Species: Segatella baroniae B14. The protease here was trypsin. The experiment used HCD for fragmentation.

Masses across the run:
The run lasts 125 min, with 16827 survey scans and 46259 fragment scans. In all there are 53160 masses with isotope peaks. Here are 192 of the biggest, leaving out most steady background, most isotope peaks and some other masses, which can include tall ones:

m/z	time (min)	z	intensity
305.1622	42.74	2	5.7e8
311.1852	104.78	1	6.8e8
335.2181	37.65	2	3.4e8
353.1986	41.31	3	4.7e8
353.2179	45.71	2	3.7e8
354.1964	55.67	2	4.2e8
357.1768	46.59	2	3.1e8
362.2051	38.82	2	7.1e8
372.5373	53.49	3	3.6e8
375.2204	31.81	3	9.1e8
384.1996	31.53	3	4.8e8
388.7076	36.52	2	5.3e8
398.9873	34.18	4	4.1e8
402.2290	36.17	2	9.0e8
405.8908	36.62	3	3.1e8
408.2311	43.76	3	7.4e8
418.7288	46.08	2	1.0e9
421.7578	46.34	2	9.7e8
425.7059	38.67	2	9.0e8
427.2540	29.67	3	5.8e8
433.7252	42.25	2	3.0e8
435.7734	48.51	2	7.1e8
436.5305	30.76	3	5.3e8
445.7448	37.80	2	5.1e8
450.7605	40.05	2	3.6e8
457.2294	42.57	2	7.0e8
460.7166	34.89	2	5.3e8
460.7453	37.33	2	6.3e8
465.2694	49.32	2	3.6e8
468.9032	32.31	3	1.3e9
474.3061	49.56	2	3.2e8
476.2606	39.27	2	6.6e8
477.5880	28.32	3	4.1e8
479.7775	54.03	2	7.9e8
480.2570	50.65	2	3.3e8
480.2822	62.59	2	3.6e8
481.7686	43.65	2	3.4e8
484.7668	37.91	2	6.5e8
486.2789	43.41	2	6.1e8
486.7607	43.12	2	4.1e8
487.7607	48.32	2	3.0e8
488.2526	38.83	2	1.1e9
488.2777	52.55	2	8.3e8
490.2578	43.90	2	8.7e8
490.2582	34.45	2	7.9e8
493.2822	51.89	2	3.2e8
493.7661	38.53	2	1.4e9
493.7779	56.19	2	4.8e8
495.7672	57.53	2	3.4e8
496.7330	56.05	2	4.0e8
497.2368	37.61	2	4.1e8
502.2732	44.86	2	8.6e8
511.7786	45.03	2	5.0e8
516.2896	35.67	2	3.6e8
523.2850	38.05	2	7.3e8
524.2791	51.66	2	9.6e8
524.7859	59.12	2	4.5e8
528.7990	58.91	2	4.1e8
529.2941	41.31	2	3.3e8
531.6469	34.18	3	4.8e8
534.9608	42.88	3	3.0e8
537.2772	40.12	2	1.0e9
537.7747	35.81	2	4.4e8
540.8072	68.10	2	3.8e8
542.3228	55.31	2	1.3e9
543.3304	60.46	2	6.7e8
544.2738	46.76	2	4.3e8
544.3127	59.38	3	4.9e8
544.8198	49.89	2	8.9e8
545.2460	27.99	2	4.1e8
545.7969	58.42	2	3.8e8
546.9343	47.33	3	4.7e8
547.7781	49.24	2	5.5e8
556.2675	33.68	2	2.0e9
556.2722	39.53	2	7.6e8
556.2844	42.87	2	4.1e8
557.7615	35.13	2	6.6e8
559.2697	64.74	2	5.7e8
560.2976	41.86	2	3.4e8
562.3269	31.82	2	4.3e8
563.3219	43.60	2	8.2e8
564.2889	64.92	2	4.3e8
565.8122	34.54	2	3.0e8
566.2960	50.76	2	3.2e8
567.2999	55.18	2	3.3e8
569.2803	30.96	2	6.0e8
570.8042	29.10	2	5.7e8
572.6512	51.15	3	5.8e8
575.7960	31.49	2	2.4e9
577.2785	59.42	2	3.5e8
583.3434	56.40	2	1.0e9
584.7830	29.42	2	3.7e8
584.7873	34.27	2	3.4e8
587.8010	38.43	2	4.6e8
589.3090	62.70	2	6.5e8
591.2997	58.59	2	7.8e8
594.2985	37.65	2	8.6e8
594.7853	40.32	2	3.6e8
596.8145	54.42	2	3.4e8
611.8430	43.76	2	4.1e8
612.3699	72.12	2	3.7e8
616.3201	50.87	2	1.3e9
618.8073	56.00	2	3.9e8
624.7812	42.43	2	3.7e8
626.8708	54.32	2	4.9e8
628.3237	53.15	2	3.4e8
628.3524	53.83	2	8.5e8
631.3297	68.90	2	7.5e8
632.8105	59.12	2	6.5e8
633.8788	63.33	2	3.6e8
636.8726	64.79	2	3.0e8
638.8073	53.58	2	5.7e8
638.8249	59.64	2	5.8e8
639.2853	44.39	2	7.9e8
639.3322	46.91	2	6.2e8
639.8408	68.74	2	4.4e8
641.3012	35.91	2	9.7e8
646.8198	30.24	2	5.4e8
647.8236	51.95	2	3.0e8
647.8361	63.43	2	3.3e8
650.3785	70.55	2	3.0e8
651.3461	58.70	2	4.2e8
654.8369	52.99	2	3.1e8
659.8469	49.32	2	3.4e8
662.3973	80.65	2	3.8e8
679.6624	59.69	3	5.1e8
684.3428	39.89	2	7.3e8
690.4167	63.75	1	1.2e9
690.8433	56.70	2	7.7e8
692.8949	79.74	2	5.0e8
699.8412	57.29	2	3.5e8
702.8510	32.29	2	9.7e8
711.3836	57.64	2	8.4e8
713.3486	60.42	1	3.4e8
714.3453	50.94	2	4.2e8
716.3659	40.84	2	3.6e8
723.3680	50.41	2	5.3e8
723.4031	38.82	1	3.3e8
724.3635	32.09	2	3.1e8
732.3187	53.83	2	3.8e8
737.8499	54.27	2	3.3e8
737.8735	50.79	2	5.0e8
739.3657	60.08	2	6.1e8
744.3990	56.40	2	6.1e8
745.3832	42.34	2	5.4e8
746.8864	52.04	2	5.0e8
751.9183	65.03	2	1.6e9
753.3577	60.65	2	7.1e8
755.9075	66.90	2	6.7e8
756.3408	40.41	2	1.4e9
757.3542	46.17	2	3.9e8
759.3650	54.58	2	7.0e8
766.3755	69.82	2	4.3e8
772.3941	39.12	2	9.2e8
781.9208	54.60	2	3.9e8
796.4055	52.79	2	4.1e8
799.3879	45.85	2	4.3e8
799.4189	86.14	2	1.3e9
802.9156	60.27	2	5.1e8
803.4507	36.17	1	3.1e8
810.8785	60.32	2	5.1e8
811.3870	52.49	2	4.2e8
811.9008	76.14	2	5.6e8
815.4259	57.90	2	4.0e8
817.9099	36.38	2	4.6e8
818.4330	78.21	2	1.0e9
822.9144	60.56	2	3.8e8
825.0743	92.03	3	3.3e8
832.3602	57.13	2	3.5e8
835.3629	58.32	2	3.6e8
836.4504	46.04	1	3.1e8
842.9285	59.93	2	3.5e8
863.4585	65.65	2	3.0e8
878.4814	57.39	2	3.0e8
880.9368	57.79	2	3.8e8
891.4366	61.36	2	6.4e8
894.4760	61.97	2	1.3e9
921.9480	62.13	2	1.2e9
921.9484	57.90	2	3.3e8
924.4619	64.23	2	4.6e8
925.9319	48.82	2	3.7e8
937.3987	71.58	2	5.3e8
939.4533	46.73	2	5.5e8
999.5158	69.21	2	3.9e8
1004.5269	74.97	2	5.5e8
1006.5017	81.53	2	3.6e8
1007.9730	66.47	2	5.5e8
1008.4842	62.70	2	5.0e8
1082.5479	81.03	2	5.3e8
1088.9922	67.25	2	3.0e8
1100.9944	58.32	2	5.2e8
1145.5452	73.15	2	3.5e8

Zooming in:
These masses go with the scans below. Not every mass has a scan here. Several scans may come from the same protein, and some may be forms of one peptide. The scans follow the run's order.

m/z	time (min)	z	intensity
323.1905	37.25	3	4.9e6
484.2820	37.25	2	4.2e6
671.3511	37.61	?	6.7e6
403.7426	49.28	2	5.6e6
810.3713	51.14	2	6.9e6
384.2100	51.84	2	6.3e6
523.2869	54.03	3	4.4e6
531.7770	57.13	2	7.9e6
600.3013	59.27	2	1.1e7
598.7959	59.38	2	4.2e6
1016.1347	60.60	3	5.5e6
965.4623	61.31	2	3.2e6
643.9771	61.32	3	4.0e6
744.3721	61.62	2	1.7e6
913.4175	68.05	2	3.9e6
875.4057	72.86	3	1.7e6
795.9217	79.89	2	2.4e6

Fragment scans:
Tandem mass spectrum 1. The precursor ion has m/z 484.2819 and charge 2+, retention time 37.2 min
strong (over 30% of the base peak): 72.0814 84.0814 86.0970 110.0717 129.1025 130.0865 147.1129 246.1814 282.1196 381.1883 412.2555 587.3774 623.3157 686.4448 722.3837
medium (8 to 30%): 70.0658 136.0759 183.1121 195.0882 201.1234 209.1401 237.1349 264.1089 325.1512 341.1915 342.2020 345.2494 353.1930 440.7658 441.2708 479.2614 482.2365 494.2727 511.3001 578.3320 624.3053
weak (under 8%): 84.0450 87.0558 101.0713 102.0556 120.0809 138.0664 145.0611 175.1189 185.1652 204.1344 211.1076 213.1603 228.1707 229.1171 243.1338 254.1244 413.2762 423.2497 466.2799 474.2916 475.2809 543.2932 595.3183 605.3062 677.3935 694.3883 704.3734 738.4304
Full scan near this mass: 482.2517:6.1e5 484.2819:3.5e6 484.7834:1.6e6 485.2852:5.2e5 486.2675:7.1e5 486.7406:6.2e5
Match: SGHVLEVVK
Conf.: 99%
Lower-ranked matches: nothing close
Source protein: K(+)-insensitive pyrophosphate-energized proton pump (hppA, D8DTW4, Segatella baroniae)
Peak annotations: 72.0814 [imm. V], 147.1129 [y1], 110.0717 [imm. H], 282.1196 [b3], 412.2555 [y7++], 129.1025 [y1-H2O], 130.0865 [y1-NH3], 623.3157 [b6], 84.0814 [imm. K-NH3], 86.0970 [imm. L/I], 686.4448 [y6], 587.3774 [y5], 722.3837 [b7], 381.1883 [b4], 246.1814 [y2], 342.2020 [VLE internal], 201.1234 [EV-CO internal], 264.1089 [b3-H2O], 441.2708 [VLEV internal], 494.2727 [b5], 440.7658 [y8++], 345.2494 [y3], 237.1349 [HV internal], 353.1930 [a4], 195.0882 [GH internal], 209.1401 [HV-CO internal], 479.2614 [HVLE internal], 474.2916 [y4], 694.3883 [a7], 84.0450 [imm. E-H2O], 243.1338 [LE internal], 185.1652 [VL-CO internal], 595.3183 [a6], 213.1603 [VL internal], 102.0556 [imm. E], 228.1707 [y2-H2O], 229.1171 [EV internal], 211.1076 [EV-H2O internal], 145.0611 [b2], 475.2809 [precursor-H2O++], 704.3734 [b7-H2O], 466.2799 [a5], 254.1244 [a3], 605.3062 [b6-H2O]

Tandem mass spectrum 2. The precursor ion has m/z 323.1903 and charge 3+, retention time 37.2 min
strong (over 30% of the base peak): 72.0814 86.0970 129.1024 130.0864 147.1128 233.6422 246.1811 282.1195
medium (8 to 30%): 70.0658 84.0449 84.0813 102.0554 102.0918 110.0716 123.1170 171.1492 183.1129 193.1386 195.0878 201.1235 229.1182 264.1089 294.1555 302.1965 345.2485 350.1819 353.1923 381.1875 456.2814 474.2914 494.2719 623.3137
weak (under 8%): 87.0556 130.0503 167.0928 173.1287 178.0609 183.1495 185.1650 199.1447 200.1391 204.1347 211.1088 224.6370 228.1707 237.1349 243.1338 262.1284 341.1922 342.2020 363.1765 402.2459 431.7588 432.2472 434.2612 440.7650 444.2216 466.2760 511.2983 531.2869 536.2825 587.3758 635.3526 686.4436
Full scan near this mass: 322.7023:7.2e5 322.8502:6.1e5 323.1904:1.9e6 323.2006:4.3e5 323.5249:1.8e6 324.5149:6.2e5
Same neutral mass as scan 1, at another charge and at about the same time. The peaks in common include scan 1's b6, y1, y2, y3, y4, y5, y6 and y8++.
Match: SGHVLEVVK
Conf.: 99%
Lower-ranked matches: nothing close
Source protein: K(+)-insensitive pyrophosphate-energized proton pump (hppA, D8DTW4, Segatella baroniae)
Peak annotations: 72.0814 [imm. V], 86.0970 [imm. L/I], 147.1128 [y1], 282.1195 [b3], 129.1024 [y1-H2O], 246.1811 [y2], 130.0864 [y1-NH3], 84.0813 [imm. K-NH3], 381.1875 [b4], 110.0716 [imm. H], 102.0554 [imm. E], 195.0878 [GH internal], 84.0449 [imm. E-H2O], 345.2485 [y3], 456.2814 [y4-H2O], 494.2719 [b5], 474.2914 [y4], 171.1492 [VV-CO internal], 294.1555 [GHV internal], 264.1089 [b3-H2O], 353.1923 [a4], 623.3137 [b6], 229.1182 [EV internal], 201.1235 [EV-CO internal], 167.0928 [GH-CO internal], 686.4436 [y6], 440.7650 [y8++], 228.1707 [y2-H2O], 342.2020 [VLE internal], 587.3758 [y5], 363.1765 [b4-H2O], 199.1447 [VV internal], 211.1088 [EV-H2O internal], 466.2760 [a5], 173.1287 [y3++], 431.7588 [y8-H2O++], 237.1349 [HV internal], 243.1338 [LE internal]

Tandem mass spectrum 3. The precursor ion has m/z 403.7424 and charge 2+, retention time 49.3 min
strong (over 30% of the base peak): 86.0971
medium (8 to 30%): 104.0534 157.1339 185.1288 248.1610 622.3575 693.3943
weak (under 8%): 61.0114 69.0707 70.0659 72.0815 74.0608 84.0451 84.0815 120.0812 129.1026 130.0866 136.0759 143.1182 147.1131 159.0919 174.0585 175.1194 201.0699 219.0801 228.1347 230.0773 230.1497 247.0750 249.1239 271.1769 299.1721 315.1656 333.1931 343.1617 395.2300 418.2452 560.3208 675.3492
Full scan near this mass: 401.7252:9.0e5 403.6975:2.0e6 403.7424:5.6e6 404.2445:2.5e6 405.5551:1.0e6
Match: IAGGIFTK
Conf.: 99%
Lower-ranked matches: nothing close
Source protein: K(+)-insensitive pyrophosphate-energized proton pump (hppA, D8DTW4, Segatella baroniae)
Peak annotations: 86.0971 [imm. L/I], 157.1339 [a2], 693.3943 [y7], 622.3575 [y6], 185.1288 [b2], 248.1610 [y2], 395.2300 [y3], 147.1131 [y1], 129.1026 [y1-H2O], 120.0812 [imm. F], 228.1347 [GGI internal], 84.0815 [imm. K-NH3], 130.0866 [y1-NH3], 271.1769 [a4], 299.1721 [b4], 230.1497 [y2-H2O], 249.1239 [FT internal], 74.0608 [imm. T]

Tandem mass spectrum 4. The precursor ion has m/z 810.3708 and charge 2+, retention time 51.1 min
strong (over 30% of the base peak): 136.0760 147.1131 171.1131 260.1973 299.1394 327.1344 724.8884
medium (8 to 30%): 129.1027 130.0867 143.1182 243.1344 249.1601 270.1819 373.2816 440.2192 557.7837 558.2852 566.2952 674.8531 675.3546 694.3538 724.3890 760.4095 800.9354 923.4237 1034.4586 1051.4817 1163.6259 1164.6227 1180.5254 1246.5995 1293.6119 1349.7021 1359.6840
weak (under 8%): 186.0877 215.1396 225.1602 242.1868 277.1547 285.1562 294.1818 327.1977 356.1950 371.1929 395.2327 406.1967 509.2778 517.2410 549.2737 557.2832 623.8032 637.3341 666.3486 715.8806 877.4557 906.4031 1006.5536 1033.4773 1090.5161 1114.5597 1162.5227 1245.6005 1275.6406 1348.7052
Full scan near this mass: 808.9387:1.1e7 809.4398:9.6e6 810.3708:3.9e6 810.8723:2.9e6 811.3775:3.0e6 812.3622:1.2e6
Match: YYLEQNDGAGNTFK
Conf.: 99%
Lower-ranked matches: nothing close
Source protein: K(+)-insensitive pyrophosphate-energized proton pump (hppA, D8DTW4, Segatella baroniae)
Peak annotations: 299.1394 [a2], 136.0760 [imm. Y], 327.1344 [b2], 147.1131 [y1], 694.3538 [y7], 129.1027 [y1-H2O], 1180.5254 [y11], 923.4237 [y9], 566.2952 [y5], 1293.6119 [y12], 130.0867 [y1-NH3], 1034.4586 [y10-NH3], 1051.4817 [y10], 243.1344 [LE internal], 440.2192 [b3], 637.3341 [y6], 294.1818 [y2], 215.1396 [LE-CO internal], 1162.5227 [y11-H2O], 395.2327 [y3], 1033.4773 [y10-H2O], 277.1547 [y2-NH3], 186.0877 [GAG internal], 371.1929 [LEQ internal], 906.4031 [y9-NH3], 549.2737 [y5-NH3], 509.2778 [y4], 517.2410 [y10-H2O++], 406.1967 [YLE internal]

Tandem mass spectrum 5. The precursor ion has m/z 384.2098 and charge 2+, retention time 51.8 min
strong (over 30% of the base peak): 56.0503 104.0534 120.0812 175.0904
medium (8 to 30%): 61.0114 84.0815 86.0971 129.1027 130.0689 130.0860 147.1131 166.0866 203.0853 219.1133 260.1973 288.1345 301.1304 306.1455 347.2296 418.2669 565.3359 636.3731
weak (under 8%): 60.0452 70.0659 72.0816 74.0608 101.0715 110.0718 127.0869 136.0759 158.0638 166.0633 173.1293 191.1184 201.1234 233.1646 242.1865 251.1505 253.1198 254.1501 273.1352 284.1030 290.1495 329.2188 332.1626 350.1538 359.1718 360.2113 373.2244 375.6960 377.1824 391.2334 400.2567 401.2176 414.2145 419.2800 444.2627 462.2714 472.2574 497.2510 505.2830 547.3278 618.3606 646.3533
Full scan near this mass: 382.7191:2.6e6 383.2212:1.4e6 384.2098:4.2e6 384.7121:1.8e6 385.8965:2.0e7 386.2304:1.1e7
Match: MAFASLK
Conf.: 99%
Lower-ranked matches: nothing close
Source protein: K(+)-insensitive pyrophosphate-energized proton pump (hppA, D8DTW4, Segatella baroniae)
Peak annotations: 104.0534 [imm. M], 175.0904 [a2], 120.0812 [imm. F], 565.3359 [y5], 636.3731 [y6], 86.0971 [imm. L/I], 147.1131 [y1], 203.0853 [b2], 347.2296 [y3], 418.2669 [y4], 129.1027 [y1-H2O], 260.1973 [y2], 219.1133 [AF internal], 306.1455 [FAS internal], 84.0815 [imm. K-NH3], 130.0860 [y1-NH3], 288.1345 [FAS-H2O internal], 191.1184 [AF-CO internal], 377.1824 [AFAS internal], 290.1495 [AFA internal], 400.2567 [y4-H2O], 60.0452 [imm. S], 242.1865 [y2-H2O], 350.1538 [b3], 329.2188 [y3-H2O], 201.1234 [y4-NH3++], 547.3278 [y5-H2O], 618.3606 [y6-H2O], 375.6960 [precursor-NH3++]

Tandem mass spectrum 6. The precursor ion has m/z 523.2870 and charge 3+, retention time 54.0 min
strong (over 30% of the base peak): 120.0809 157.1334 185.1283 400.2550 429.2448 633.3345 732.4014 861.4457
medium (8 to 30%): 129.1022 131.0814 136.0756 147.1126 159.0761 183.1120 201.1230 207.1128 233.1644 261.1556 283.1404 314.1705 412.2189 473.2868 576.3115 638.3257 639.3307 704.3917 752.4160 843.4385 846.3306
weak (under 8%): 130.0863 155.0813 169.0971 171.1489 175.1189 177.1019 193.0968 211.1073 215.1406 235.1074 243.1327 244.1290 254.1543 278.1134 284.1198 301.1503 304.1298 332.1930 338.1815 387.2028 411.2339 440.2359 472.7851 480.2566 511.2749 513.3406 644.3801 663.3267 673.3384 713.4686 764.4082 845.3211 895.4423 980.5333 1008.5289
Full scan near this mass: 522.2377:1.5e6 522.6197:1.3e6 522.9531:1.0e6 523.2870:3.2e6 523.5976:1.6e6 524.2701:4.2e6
Match: SAPRPEVGQMLPGVK with an M+2 precursor
Conf.: 90%
Lower-ranked matches: nothing close
Source protein: Iron-sulfur cluster carrier protein (mrp, D8DVJ7, Segatella baroniae)
Peak annotations: 400.2550 [y4], 131.0814 [a2], 704.3917 [y13++], 639.3307 [b6 M+1], 129.1022 [y1-H2O], 147.1126 [y1], 159.0761 [b2], 638.3257 [b6], 644.3801 [y6], 130.0863 [y1-NH3], 513.3406 [y5]

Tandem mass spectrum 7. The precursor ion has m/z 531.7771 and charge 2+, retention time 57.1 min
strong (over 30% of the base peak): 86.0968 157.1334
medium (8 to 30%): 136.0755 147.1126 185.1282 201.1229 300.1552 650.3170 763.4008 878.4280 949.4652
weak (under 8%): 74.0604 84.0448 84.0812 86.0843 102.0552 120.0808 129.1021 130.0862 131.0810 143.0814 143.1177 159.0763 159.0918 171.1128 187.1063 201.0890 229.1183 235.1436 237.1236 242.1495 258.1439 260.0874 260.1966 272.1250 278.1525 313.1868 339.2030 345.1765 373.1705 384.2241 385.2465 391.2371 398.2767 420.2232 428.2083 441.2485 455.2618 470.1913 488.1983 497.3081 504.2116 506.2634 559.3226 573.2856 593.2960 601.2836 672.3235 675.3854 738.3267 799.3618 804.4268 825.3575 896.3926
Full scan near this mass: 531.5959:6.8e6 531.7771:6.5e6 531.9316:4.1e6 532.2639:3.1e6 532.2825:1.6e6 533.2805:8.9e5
Match: IADIGSDLMK
Conf.: 99%
Lower-ranked matches: nothing close
Source protein: K(+)-insensitive pyrophosphate-energized proton pump (hppA, D8DTW4, Segatella baroniae)
Peak annotations: 86.0968 [imm. L/I], 157.1334 [a2], 185.1282 [b2], 650.3170 [y6], 300.1552 [b3], 878.4280 [y8], 949.4652 [y9], 763.4008 [y7], 147.1126 [y1], 201.1229 [DI-CO internal], 129.1021 [y1-H2O], 278.1525 [y2], 391.2371 [y3], 373.1705 [DIGS internal], 84.0812 [imm. K-NH3], 130.0862 [y1-NH3], 593.2960 [y5], 229.1183 [DI internal], 506.2634 [y4], 260.0874 [GSD internal], 672.3235 [b7], 171.1128 [IG internal], 143.1177 [IG-CO internal], 258.1439 [IGS internal]

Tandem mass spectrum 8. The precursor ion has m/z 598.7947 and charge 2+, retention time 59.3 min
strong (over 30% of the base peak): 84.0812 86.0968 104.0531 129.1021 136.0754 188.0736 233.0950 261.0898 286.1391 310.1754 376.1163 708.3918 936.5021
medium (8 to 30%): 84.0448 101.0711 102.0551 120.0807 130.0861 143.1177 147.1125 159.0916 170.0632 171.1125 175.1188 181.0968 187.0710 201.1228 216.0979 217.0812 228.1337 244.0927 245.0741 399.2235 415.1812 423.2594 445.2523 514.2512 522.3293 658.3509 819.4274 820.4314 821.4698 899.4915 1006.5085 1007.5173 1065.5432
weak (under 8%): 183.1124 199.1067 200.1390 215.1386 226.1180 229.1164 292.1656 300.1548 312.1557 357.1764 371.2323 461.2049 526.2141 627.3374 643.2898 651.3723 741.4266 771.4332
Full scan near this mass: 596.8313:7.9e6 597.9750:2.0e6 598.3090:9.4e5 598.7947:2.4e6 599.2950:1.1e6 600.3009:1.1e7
Match: MEDIGEVIYK
Conf.: 99%
Lower-ranked matches: nothing close
Source protein: K(+)-insensitive pyrophosphate-energized proton pump (hppA, D8DTW4, Segatella baroniae)
Peak annotations: 86.0968 [imm. L/I], 104.0531 [imm. M], 233.0950 [a2], 376.1163 [b3], 708.3918 [y6], 936.5021 [y8], 261.0898 [b2], 310.1754 [y2], 129.1021 [y1-H2O], 286.1391 [DIG internal], 84.0812 [imm. K-NH3], 136.0754 [imm. Y], 423.2594 [y3], 147.1125 [y1], 821.4698 [y7], 1065.5432 [y9], 399.2235 [IGEV internal], 415.1812 [EDIG internal], 201.1228 [DI-CO internal], 522.3293 [y4], 84.0448 [imm. E-H2O], 130.0861 [y1-NH3], 143.1177 [IG-CO internal], 187.0710 [GE internal], 217.0812 [ED-CO internal], 245.0741 [ED internal], 171.1125 [IG internal], 102.0551 [imm. E], 229.1164 [DI internal], 651.3723 [y5], 292.1656 [y2-H2O], 300.1548 [IGE internal]

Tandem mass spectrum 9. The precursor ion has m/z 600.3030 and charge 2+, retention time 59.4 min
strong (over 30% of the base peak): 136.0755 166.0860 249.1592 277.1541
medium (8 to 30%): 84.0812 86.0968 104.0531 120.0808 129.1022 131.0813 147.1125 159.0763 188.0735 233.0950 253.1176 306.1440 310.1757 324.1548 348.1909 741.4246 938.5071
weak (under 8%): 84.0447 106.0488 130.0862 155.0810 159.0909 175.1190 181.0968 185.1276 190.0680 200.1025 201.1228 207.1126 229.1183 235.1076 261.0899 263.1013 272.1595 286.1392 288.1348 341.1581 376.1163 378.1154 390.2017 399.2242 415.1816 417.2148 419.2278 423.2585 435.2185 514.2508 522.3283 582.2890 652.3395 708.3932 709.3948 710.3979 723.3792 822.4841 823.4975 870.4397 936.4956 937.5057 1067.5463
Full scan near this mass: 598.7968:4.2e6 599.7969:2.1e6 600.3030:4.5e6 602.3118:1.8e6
Match: MEDIGEVIYK with an M+3 precursor
Conf.: 95%
Lower-ranked matches: nothing close
Source protein: K(+)-insensitive pyrophosphate-energized proton pump (hppA, D8DTW4, Segatella baroniae)
Peak annotations: 136.0755 [imm. Y], 86.0968 [imm. L/I], 104.0531 [imm. M], 129.1022 [y1-H2O], 84.0812 [imm. K-NH3], 233.0950 [a2], 938.5071 [y8 M+2], 147.1125 [y1], 310.1757 [y2], 376.1163 [b3], 710.3979 [y6 M+2], 261.0899 [b2], 286.1392 [DIG internal], 709.3948 [y6 M+1], 937.5057 [y8 M+1], 936.4956 [y8], 708.3932 [y6], 130.0862 [y1-NH3], 415.1816 [EDIG internal], 399.2242 [IGEV internal], 423.2585 [y3], 84.0447 [imm. E-H2O], 522.3283 [y4]

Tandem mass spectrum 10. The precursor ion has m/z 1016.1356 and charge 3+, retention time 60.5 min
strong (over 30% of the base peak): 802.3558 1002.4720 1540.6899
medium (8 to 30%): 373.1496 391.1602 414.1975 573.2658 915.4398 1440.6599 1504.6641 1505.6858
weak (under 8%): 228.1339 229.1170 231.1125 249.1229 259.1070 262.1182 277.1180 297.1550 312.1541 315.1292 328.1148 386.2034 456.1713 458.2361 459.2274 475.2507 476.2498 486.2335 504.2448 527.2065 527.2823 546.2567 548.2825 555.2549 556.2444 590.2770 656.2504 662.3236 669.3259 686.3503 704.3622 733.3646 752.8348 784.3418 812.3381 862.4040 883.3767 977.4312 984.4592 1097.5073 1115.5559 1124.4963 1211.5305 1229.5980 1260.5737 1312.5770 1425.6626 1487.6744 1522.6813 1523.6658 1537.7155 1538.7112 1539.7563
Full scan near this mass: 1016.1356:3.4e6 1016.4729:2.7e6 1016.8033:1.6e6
Match: not identified

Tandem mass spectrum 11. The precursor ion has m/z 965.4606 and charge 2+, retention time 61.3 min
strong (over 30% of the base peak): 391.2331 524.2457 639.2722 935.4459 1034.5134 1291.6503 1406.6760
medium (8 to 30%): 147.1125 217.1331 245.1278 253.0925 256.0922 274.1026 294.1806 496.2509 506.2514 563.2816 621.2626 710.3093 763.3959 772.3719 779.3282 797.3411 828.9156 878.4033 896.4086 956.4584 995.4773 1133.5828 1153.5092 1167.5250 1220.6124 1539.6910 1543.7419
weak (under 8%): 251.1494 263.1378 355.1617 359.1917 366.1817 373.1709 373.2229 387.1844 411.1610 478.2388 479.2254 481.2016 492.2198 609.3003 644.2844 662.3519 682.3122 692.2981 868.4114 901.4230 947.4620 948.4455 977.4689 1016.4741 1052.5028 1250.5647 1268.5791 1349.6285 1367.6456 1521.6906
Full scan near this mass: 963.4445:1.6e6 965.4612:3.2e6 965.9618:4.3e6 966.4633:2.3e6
Match: GTDLHDASVVGDTVGDPFK
Conf.: 99%
Lower-ranked matches: nothing close
Source protein: K(+)-insensitive pyrophosphate-energized proton pump (hppA, D8DTW4, Segatella baroniae)
Peak annotations: 391.2331 [y3], 1406.6760 [y14], 935.4459 [y9], 1034.5134 [y10], 639.2722 [b6], 524.2457 [b5], 1291.6503 [y13], 1220.6124 [y12], 772.3719 [y15++], 878.4033 [b9-H2O], 710.3093 [b7], 496.2509 [a5], 563.2816 [y5], 763.3959 [y7], 1539.6910 [b16], 995.4773 [b10], 797.3411 [b8], 896.4086 [b9], 1133.5828 [y11], 253.0925 [HD internal], 217.1331 [PF-CO internal], 274.1026 [b3], 256.0922 [b3-H2O], 294.1806 [y2], 1543.7419 [y15], 956.4584 [precursor-H2O++], 779.3282 [b8-H2O], 1167.5250 [b12], 147.1125 [y1], 245.1278 [PF internal], 621.2626 [b6-H2O], 828.9156 [y16++], 662.3519 [y6], 682.3122 [a7], 692.2981 [b7-H2O], 251.1494 [LH internal], 977.4689 [b10-H2O], 1268.5791 [b13], 1367.6456 [b14], 359.1917 [a4], 373.2229 [y3-H2O], 373.1709 [DASV internal], 1521.6906 [b16-H2O], 1349.6285 [b14-H2O], 481.2016 [DLHD internal], 411.1610 [HDAS internal], 868.4114 [a9], 1052.5028 [b11], 387.1844 [b4], 1250.5647 [b13-H2O]

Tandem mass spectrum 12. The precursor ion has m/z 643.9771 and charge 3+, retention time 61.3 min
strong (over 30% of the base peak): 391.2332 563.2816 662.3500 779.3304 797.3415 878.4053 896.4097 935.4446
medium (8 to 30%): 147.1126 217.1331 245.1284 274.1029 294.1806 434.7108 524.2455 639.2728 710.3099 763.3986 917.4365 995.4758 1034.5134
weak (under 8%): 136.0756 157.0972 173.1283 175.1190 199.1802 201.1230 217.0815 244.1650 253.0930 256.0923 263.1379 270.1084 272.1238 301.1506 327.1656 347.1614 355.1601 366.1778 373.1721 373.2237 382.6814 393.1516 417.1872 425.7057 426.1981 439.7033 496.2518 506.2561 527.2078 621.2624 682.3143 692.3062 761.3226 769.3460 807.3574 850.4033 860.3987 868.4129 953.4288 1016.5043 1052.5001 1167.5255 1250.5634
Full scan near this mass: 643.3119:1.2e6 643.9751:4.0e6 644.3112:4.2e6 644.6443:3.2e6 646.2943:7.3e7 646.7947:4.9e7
The same neutral mass as scan 11, in a different charge state and at about the same time. Recurring here: scan 11's y1, y2, y3, y5, y6, y7, y9 and y10.
Match: GTDLHDASVVGDTVGDPFK
Conf.: 99%
Lower-ranked matches: nothing close
Source protein: K(+)-insensitive pyrophosphate-energized proton pump (hppA, D8DTW4, Segatella baroniae)
Peak annotations: 391.2332 [y3], 935.4446 [y9], 878.4053 [b9-H2O], 563.2816 [y5], 896.4097 [b9], 797.3415 [b8], 779.3304 [b8-H2O], 662.3500 [y6], 763.3986 [y7], 710.3099 [b7], 917.4365 [y9-H2O], 639.2728 [b6], 1034.5134 [y10], 294.1806 [y2], 995.4758 [b10], 217.1331 [PF-CO internal], 245.1284 [PF internal], 524.2455 [b5], 147.1126 [y1], 274.1029 [b3], 256.0923 [b3-H2O], 868.4129 [a9], 272.1238 [VGD internal], 506.2561 [y4], 173.1283 [TV-CO internal], 621.2624 [b6-H2O], 496.2518 [a5], 373.2237 [y3-H2O], 373.1721 [DASV internal], 253.0930 [HD internal], 217.0815 [TD internal], 439.7033 [b9-H2O++], 1167.5255 [b12], 201.1230 [TV internal], 769.3460 [a8], 682.3143 [a7], 1250.5634 [b13-H2O], 366.1778 [DLH internal], 1052.5001 [b11], 270.1084 [GDP internal], 1016.5043 [y10-H2O], 157.0972 [VG internal]

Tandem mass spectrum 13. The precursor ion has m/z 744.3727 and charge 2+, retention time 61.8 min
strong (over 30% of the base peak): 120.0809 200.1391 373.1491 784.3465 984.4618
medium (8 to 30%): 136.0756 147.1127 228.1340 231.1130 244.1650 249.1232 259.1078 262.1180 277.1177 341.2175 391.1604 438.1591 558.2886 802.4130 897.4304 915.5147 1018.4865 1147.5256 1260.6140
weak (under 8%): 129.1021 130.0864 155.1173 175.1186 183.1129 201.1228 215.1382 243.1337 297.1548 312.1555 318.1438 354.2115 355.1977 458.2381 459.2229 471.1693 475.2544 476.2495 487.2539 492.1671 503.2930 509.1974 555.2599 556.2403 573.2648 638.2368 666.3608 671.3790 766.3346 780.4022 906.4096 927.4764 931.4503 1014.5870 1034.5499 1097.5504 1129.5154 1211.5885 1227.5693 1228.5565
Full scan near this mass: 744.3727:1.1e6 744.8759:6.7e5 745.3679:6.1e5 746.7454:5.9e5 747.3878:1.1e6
Match: NLIESEMLADQPK
Conf.: 99%
Lower-ranked matches: nothing close
Source protein: Iron-sulfur cluster carrier protein (mrp, D8DVJ7, Segatella baroniae)
Peak annotations: 200.1391 [a2], 984.4618 [b9-NH3], 228.1340 [b2], 1147.5256 [y10], 1018.4865 [y9], 341.2175 [b3], 1260.6140 [y11], 558.2886 [y5], 802.4130 [y7], 244.1650 [y2], 147.1127 [y1], 129.1021 [y1-H2O], 355.1977 [y3-NH3], 671.3790 [y6], 487.2539 [y4], 931.4503 [y8], 130.0864 [y1-NH3], 1129.5154 [y10-H2O], 354.2115 [y3-H2O]

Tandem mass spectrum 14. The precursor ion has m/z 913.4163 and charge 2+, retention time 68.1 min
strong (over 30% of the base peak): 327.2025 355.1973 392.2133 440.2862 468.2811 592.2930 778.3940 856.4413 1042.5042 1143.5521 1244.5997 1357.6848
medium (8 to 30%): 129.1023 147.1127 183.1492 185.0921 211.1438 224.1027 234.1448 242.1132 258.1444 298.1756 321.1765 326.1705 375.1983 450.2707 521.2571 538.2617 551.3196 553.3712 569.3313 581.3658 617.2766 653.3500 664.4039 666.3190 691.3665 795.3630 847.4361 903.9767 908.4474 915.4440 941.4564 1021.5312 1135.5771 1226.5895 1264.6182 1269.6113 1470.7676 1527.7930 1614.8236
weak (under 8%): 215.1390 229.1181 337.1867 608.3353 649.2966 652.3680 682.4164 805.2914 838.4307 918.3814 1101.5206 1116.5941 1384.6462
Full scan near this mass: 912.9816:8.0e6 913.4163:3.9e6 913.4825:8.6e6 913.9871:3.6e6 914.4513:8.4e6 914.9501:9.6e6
Match: IDDSMENILEQYNNK
Conf.: 90%
Lower-ranked matches: nothing close
Source protein: K(+)-insensitive pyrophosphate-energized proton pump (hppA, D8DTW4, Segatella baroniae)
Peak annotations: 908.4474 [y7], 795.3630 [y6], 538.2617 [y4], 1135.5771 [y9], 1264.6182 [y10], 666.3190 [y5], 129.1023 [y1-H2O], 375.1983 [y3], 1021.5312 [y8], 147.1127 [y1], 649.2966 [y5-NH3], 918.3814 [b8], 229.1181 [b2]
Further peaks fit a co-eluting peptide: IPSGLLTTTYSVAEASSK [z=2] - 211.1438 [b2], 234.1448 [y2], 298.1756 [b3], 321.1765 [y3], 355.1973 [b4], 392.2133 [y4], 468.2811 [b5], 521.2571 [y5], 581.3658 [b6], 592.2930 [y6], 682.4164 [b7], 691.3665 [y7], 778.3940 [y8], 941.4564 [y9], 1042.5042 [y10], 1143.5521 [y11], 1244.5997 [y12], 1357.6848 [y13], 1470.7676 [y14], 1527.7930 [y15], 1614.8236 [y16]

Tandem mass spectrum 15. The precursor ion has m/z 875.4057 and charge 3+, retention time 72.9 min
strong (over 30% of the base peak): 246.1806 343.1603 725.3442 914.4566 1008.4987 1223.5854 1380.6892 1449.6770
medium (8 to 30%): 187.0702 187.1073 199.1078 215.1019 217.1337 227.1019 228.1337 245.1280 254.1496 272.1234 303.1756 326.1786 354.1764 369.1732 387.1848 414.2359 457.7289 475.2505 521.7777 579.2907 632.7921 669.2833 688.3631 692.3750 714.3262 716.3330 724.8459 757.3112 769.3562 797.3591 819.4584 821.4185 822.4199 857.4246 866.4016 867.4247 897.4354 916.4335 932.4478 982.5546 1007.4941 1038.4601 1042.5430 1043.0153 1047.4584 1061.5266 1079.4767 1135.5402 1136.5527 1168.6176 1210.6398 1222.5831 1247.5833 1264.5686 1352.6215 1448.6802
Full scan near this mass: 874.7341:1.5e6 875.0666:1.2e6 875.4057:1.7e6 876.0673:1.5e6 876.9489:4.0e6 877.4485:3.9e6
Match: no reliable match
Part of the spectrum fits: EGIPESQWELFEGAR [z=2] - 187.0702 [b2], 303.1756 [y3], 579.2907 [y5], 692.3750 [y6], 821.4185 [y7], 1007.4941 [y8], 1222.5831 [y10], 1448.6802 [y12]

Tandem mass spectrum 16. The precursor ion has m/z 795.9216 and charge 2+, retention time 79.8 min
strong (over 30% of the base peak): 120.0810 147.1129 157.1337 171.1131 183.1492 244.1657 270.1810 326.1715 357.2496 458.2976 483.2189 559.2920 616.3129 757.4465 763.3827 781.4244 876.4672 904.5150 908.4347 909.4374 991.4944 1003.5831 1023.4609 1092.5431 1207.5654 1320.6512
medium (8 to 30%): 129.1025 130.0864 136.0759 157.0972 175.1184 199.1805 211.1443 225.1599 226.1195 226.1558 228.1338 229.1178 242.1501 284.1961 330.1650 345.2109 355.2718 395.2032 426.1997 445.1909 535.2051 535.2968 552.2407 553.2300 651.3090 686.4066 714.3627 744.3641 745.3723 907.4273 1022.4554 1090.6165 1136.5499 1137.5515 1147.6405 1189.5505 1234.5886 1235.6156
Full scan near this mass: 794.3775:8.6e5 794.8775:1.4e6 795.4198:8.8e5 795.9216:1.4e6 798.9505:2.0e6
Match: VGLLDTDIFGPSMPK with an M+1 precursor
Conf.: 99%
Lower-ranked matches: nothing close
Source protein: Iron-sulfur cluster carrier protein (mrp, D8DVJ7, Segatella baroniae)
Peak annotations: 1207.5654 [y11], 270.1810 [b3], 616.3129 [y6], 763.3827 [y7], 120.0810 [imm. F], 244.1657 [y2], 1092.5431 [y10], 991.4944 [y9], 1320.6512 [y12], 559.2920 [y5], 876.4672 [y8], 171.1131 [GL internal], 147.1129 [y1], 745.3723 [y7-H2O], 129.1025 [a2], 157.0972 [b2], 1189.5505 [y11-H2O], 330.1650 [LDT internal], 229.1178 [LD internal], 284.1961 [GLL internal], 445.1909 [LDTD internal], 226.1558 [y2-H2O], 130.0864 [y1-NH3], 714.3627 [b7]

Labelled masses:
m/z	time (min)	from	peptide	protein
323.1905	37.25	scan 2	SGHVLEVVK	hppA
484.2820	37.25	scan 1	SGHVLEVVK	hppA
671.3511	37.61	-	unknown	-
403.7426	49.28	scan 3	IAGGIFTK	hppA
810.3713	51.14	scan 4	YYLEQNDGAGNTFK	hppA
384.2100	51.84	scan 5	MAFASLK	hppA
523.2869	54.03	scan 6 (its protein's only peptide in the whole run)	SAPRPEVGQMLPGVK with an M+2 precursor	mrp (rests on one peptide)
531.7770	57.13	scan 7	IADIGSDLMK	hppA
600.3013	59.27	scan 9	MEDIGEVIYK with an M+3 precursor	hppA
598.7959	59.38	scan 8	MEDIGEVIYK	hppA
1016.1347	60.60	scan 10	unknown	-
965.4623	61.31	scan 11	GTDLHDASVVGDTVGDPFK	hppA
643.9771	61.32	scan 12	GTDLHDASVVGDTVGDPFK	hppA
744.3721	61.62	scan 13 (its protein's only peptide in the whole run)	NLIESEMLADQPK	mrp (rests on one peptide)
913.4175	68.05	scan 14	IDDSMENILEQYNNK	hppA
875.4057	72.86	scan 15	unknown	-
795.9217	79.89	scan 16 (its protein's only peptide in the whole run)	VGLLDTDIFGPSMPK with an M+1 precursor	mrp (rests on one peptide)

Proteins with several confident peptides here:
- Scans 1, 2, 3, 4, 5, 7, 8, 9, 11, 12 and 14: 8 peptides of K(+)-insensitive pyrophosphate-energized proton pump (hppA, D8DTW4, Segatella baroniae). These scans cover residues 66-75, 147-153, 214-231, 395-403, 520-533, 717-735 and 793-807 of its 811 residues.
- Scans 6, 13 and 16: 3 peptides of Iron-sulfur cluster carrier protein (mrp, D8DVJ7, Segatella baroniae). These scans cover residues 23-35, 84-98 and 130-144 of its 370 residues.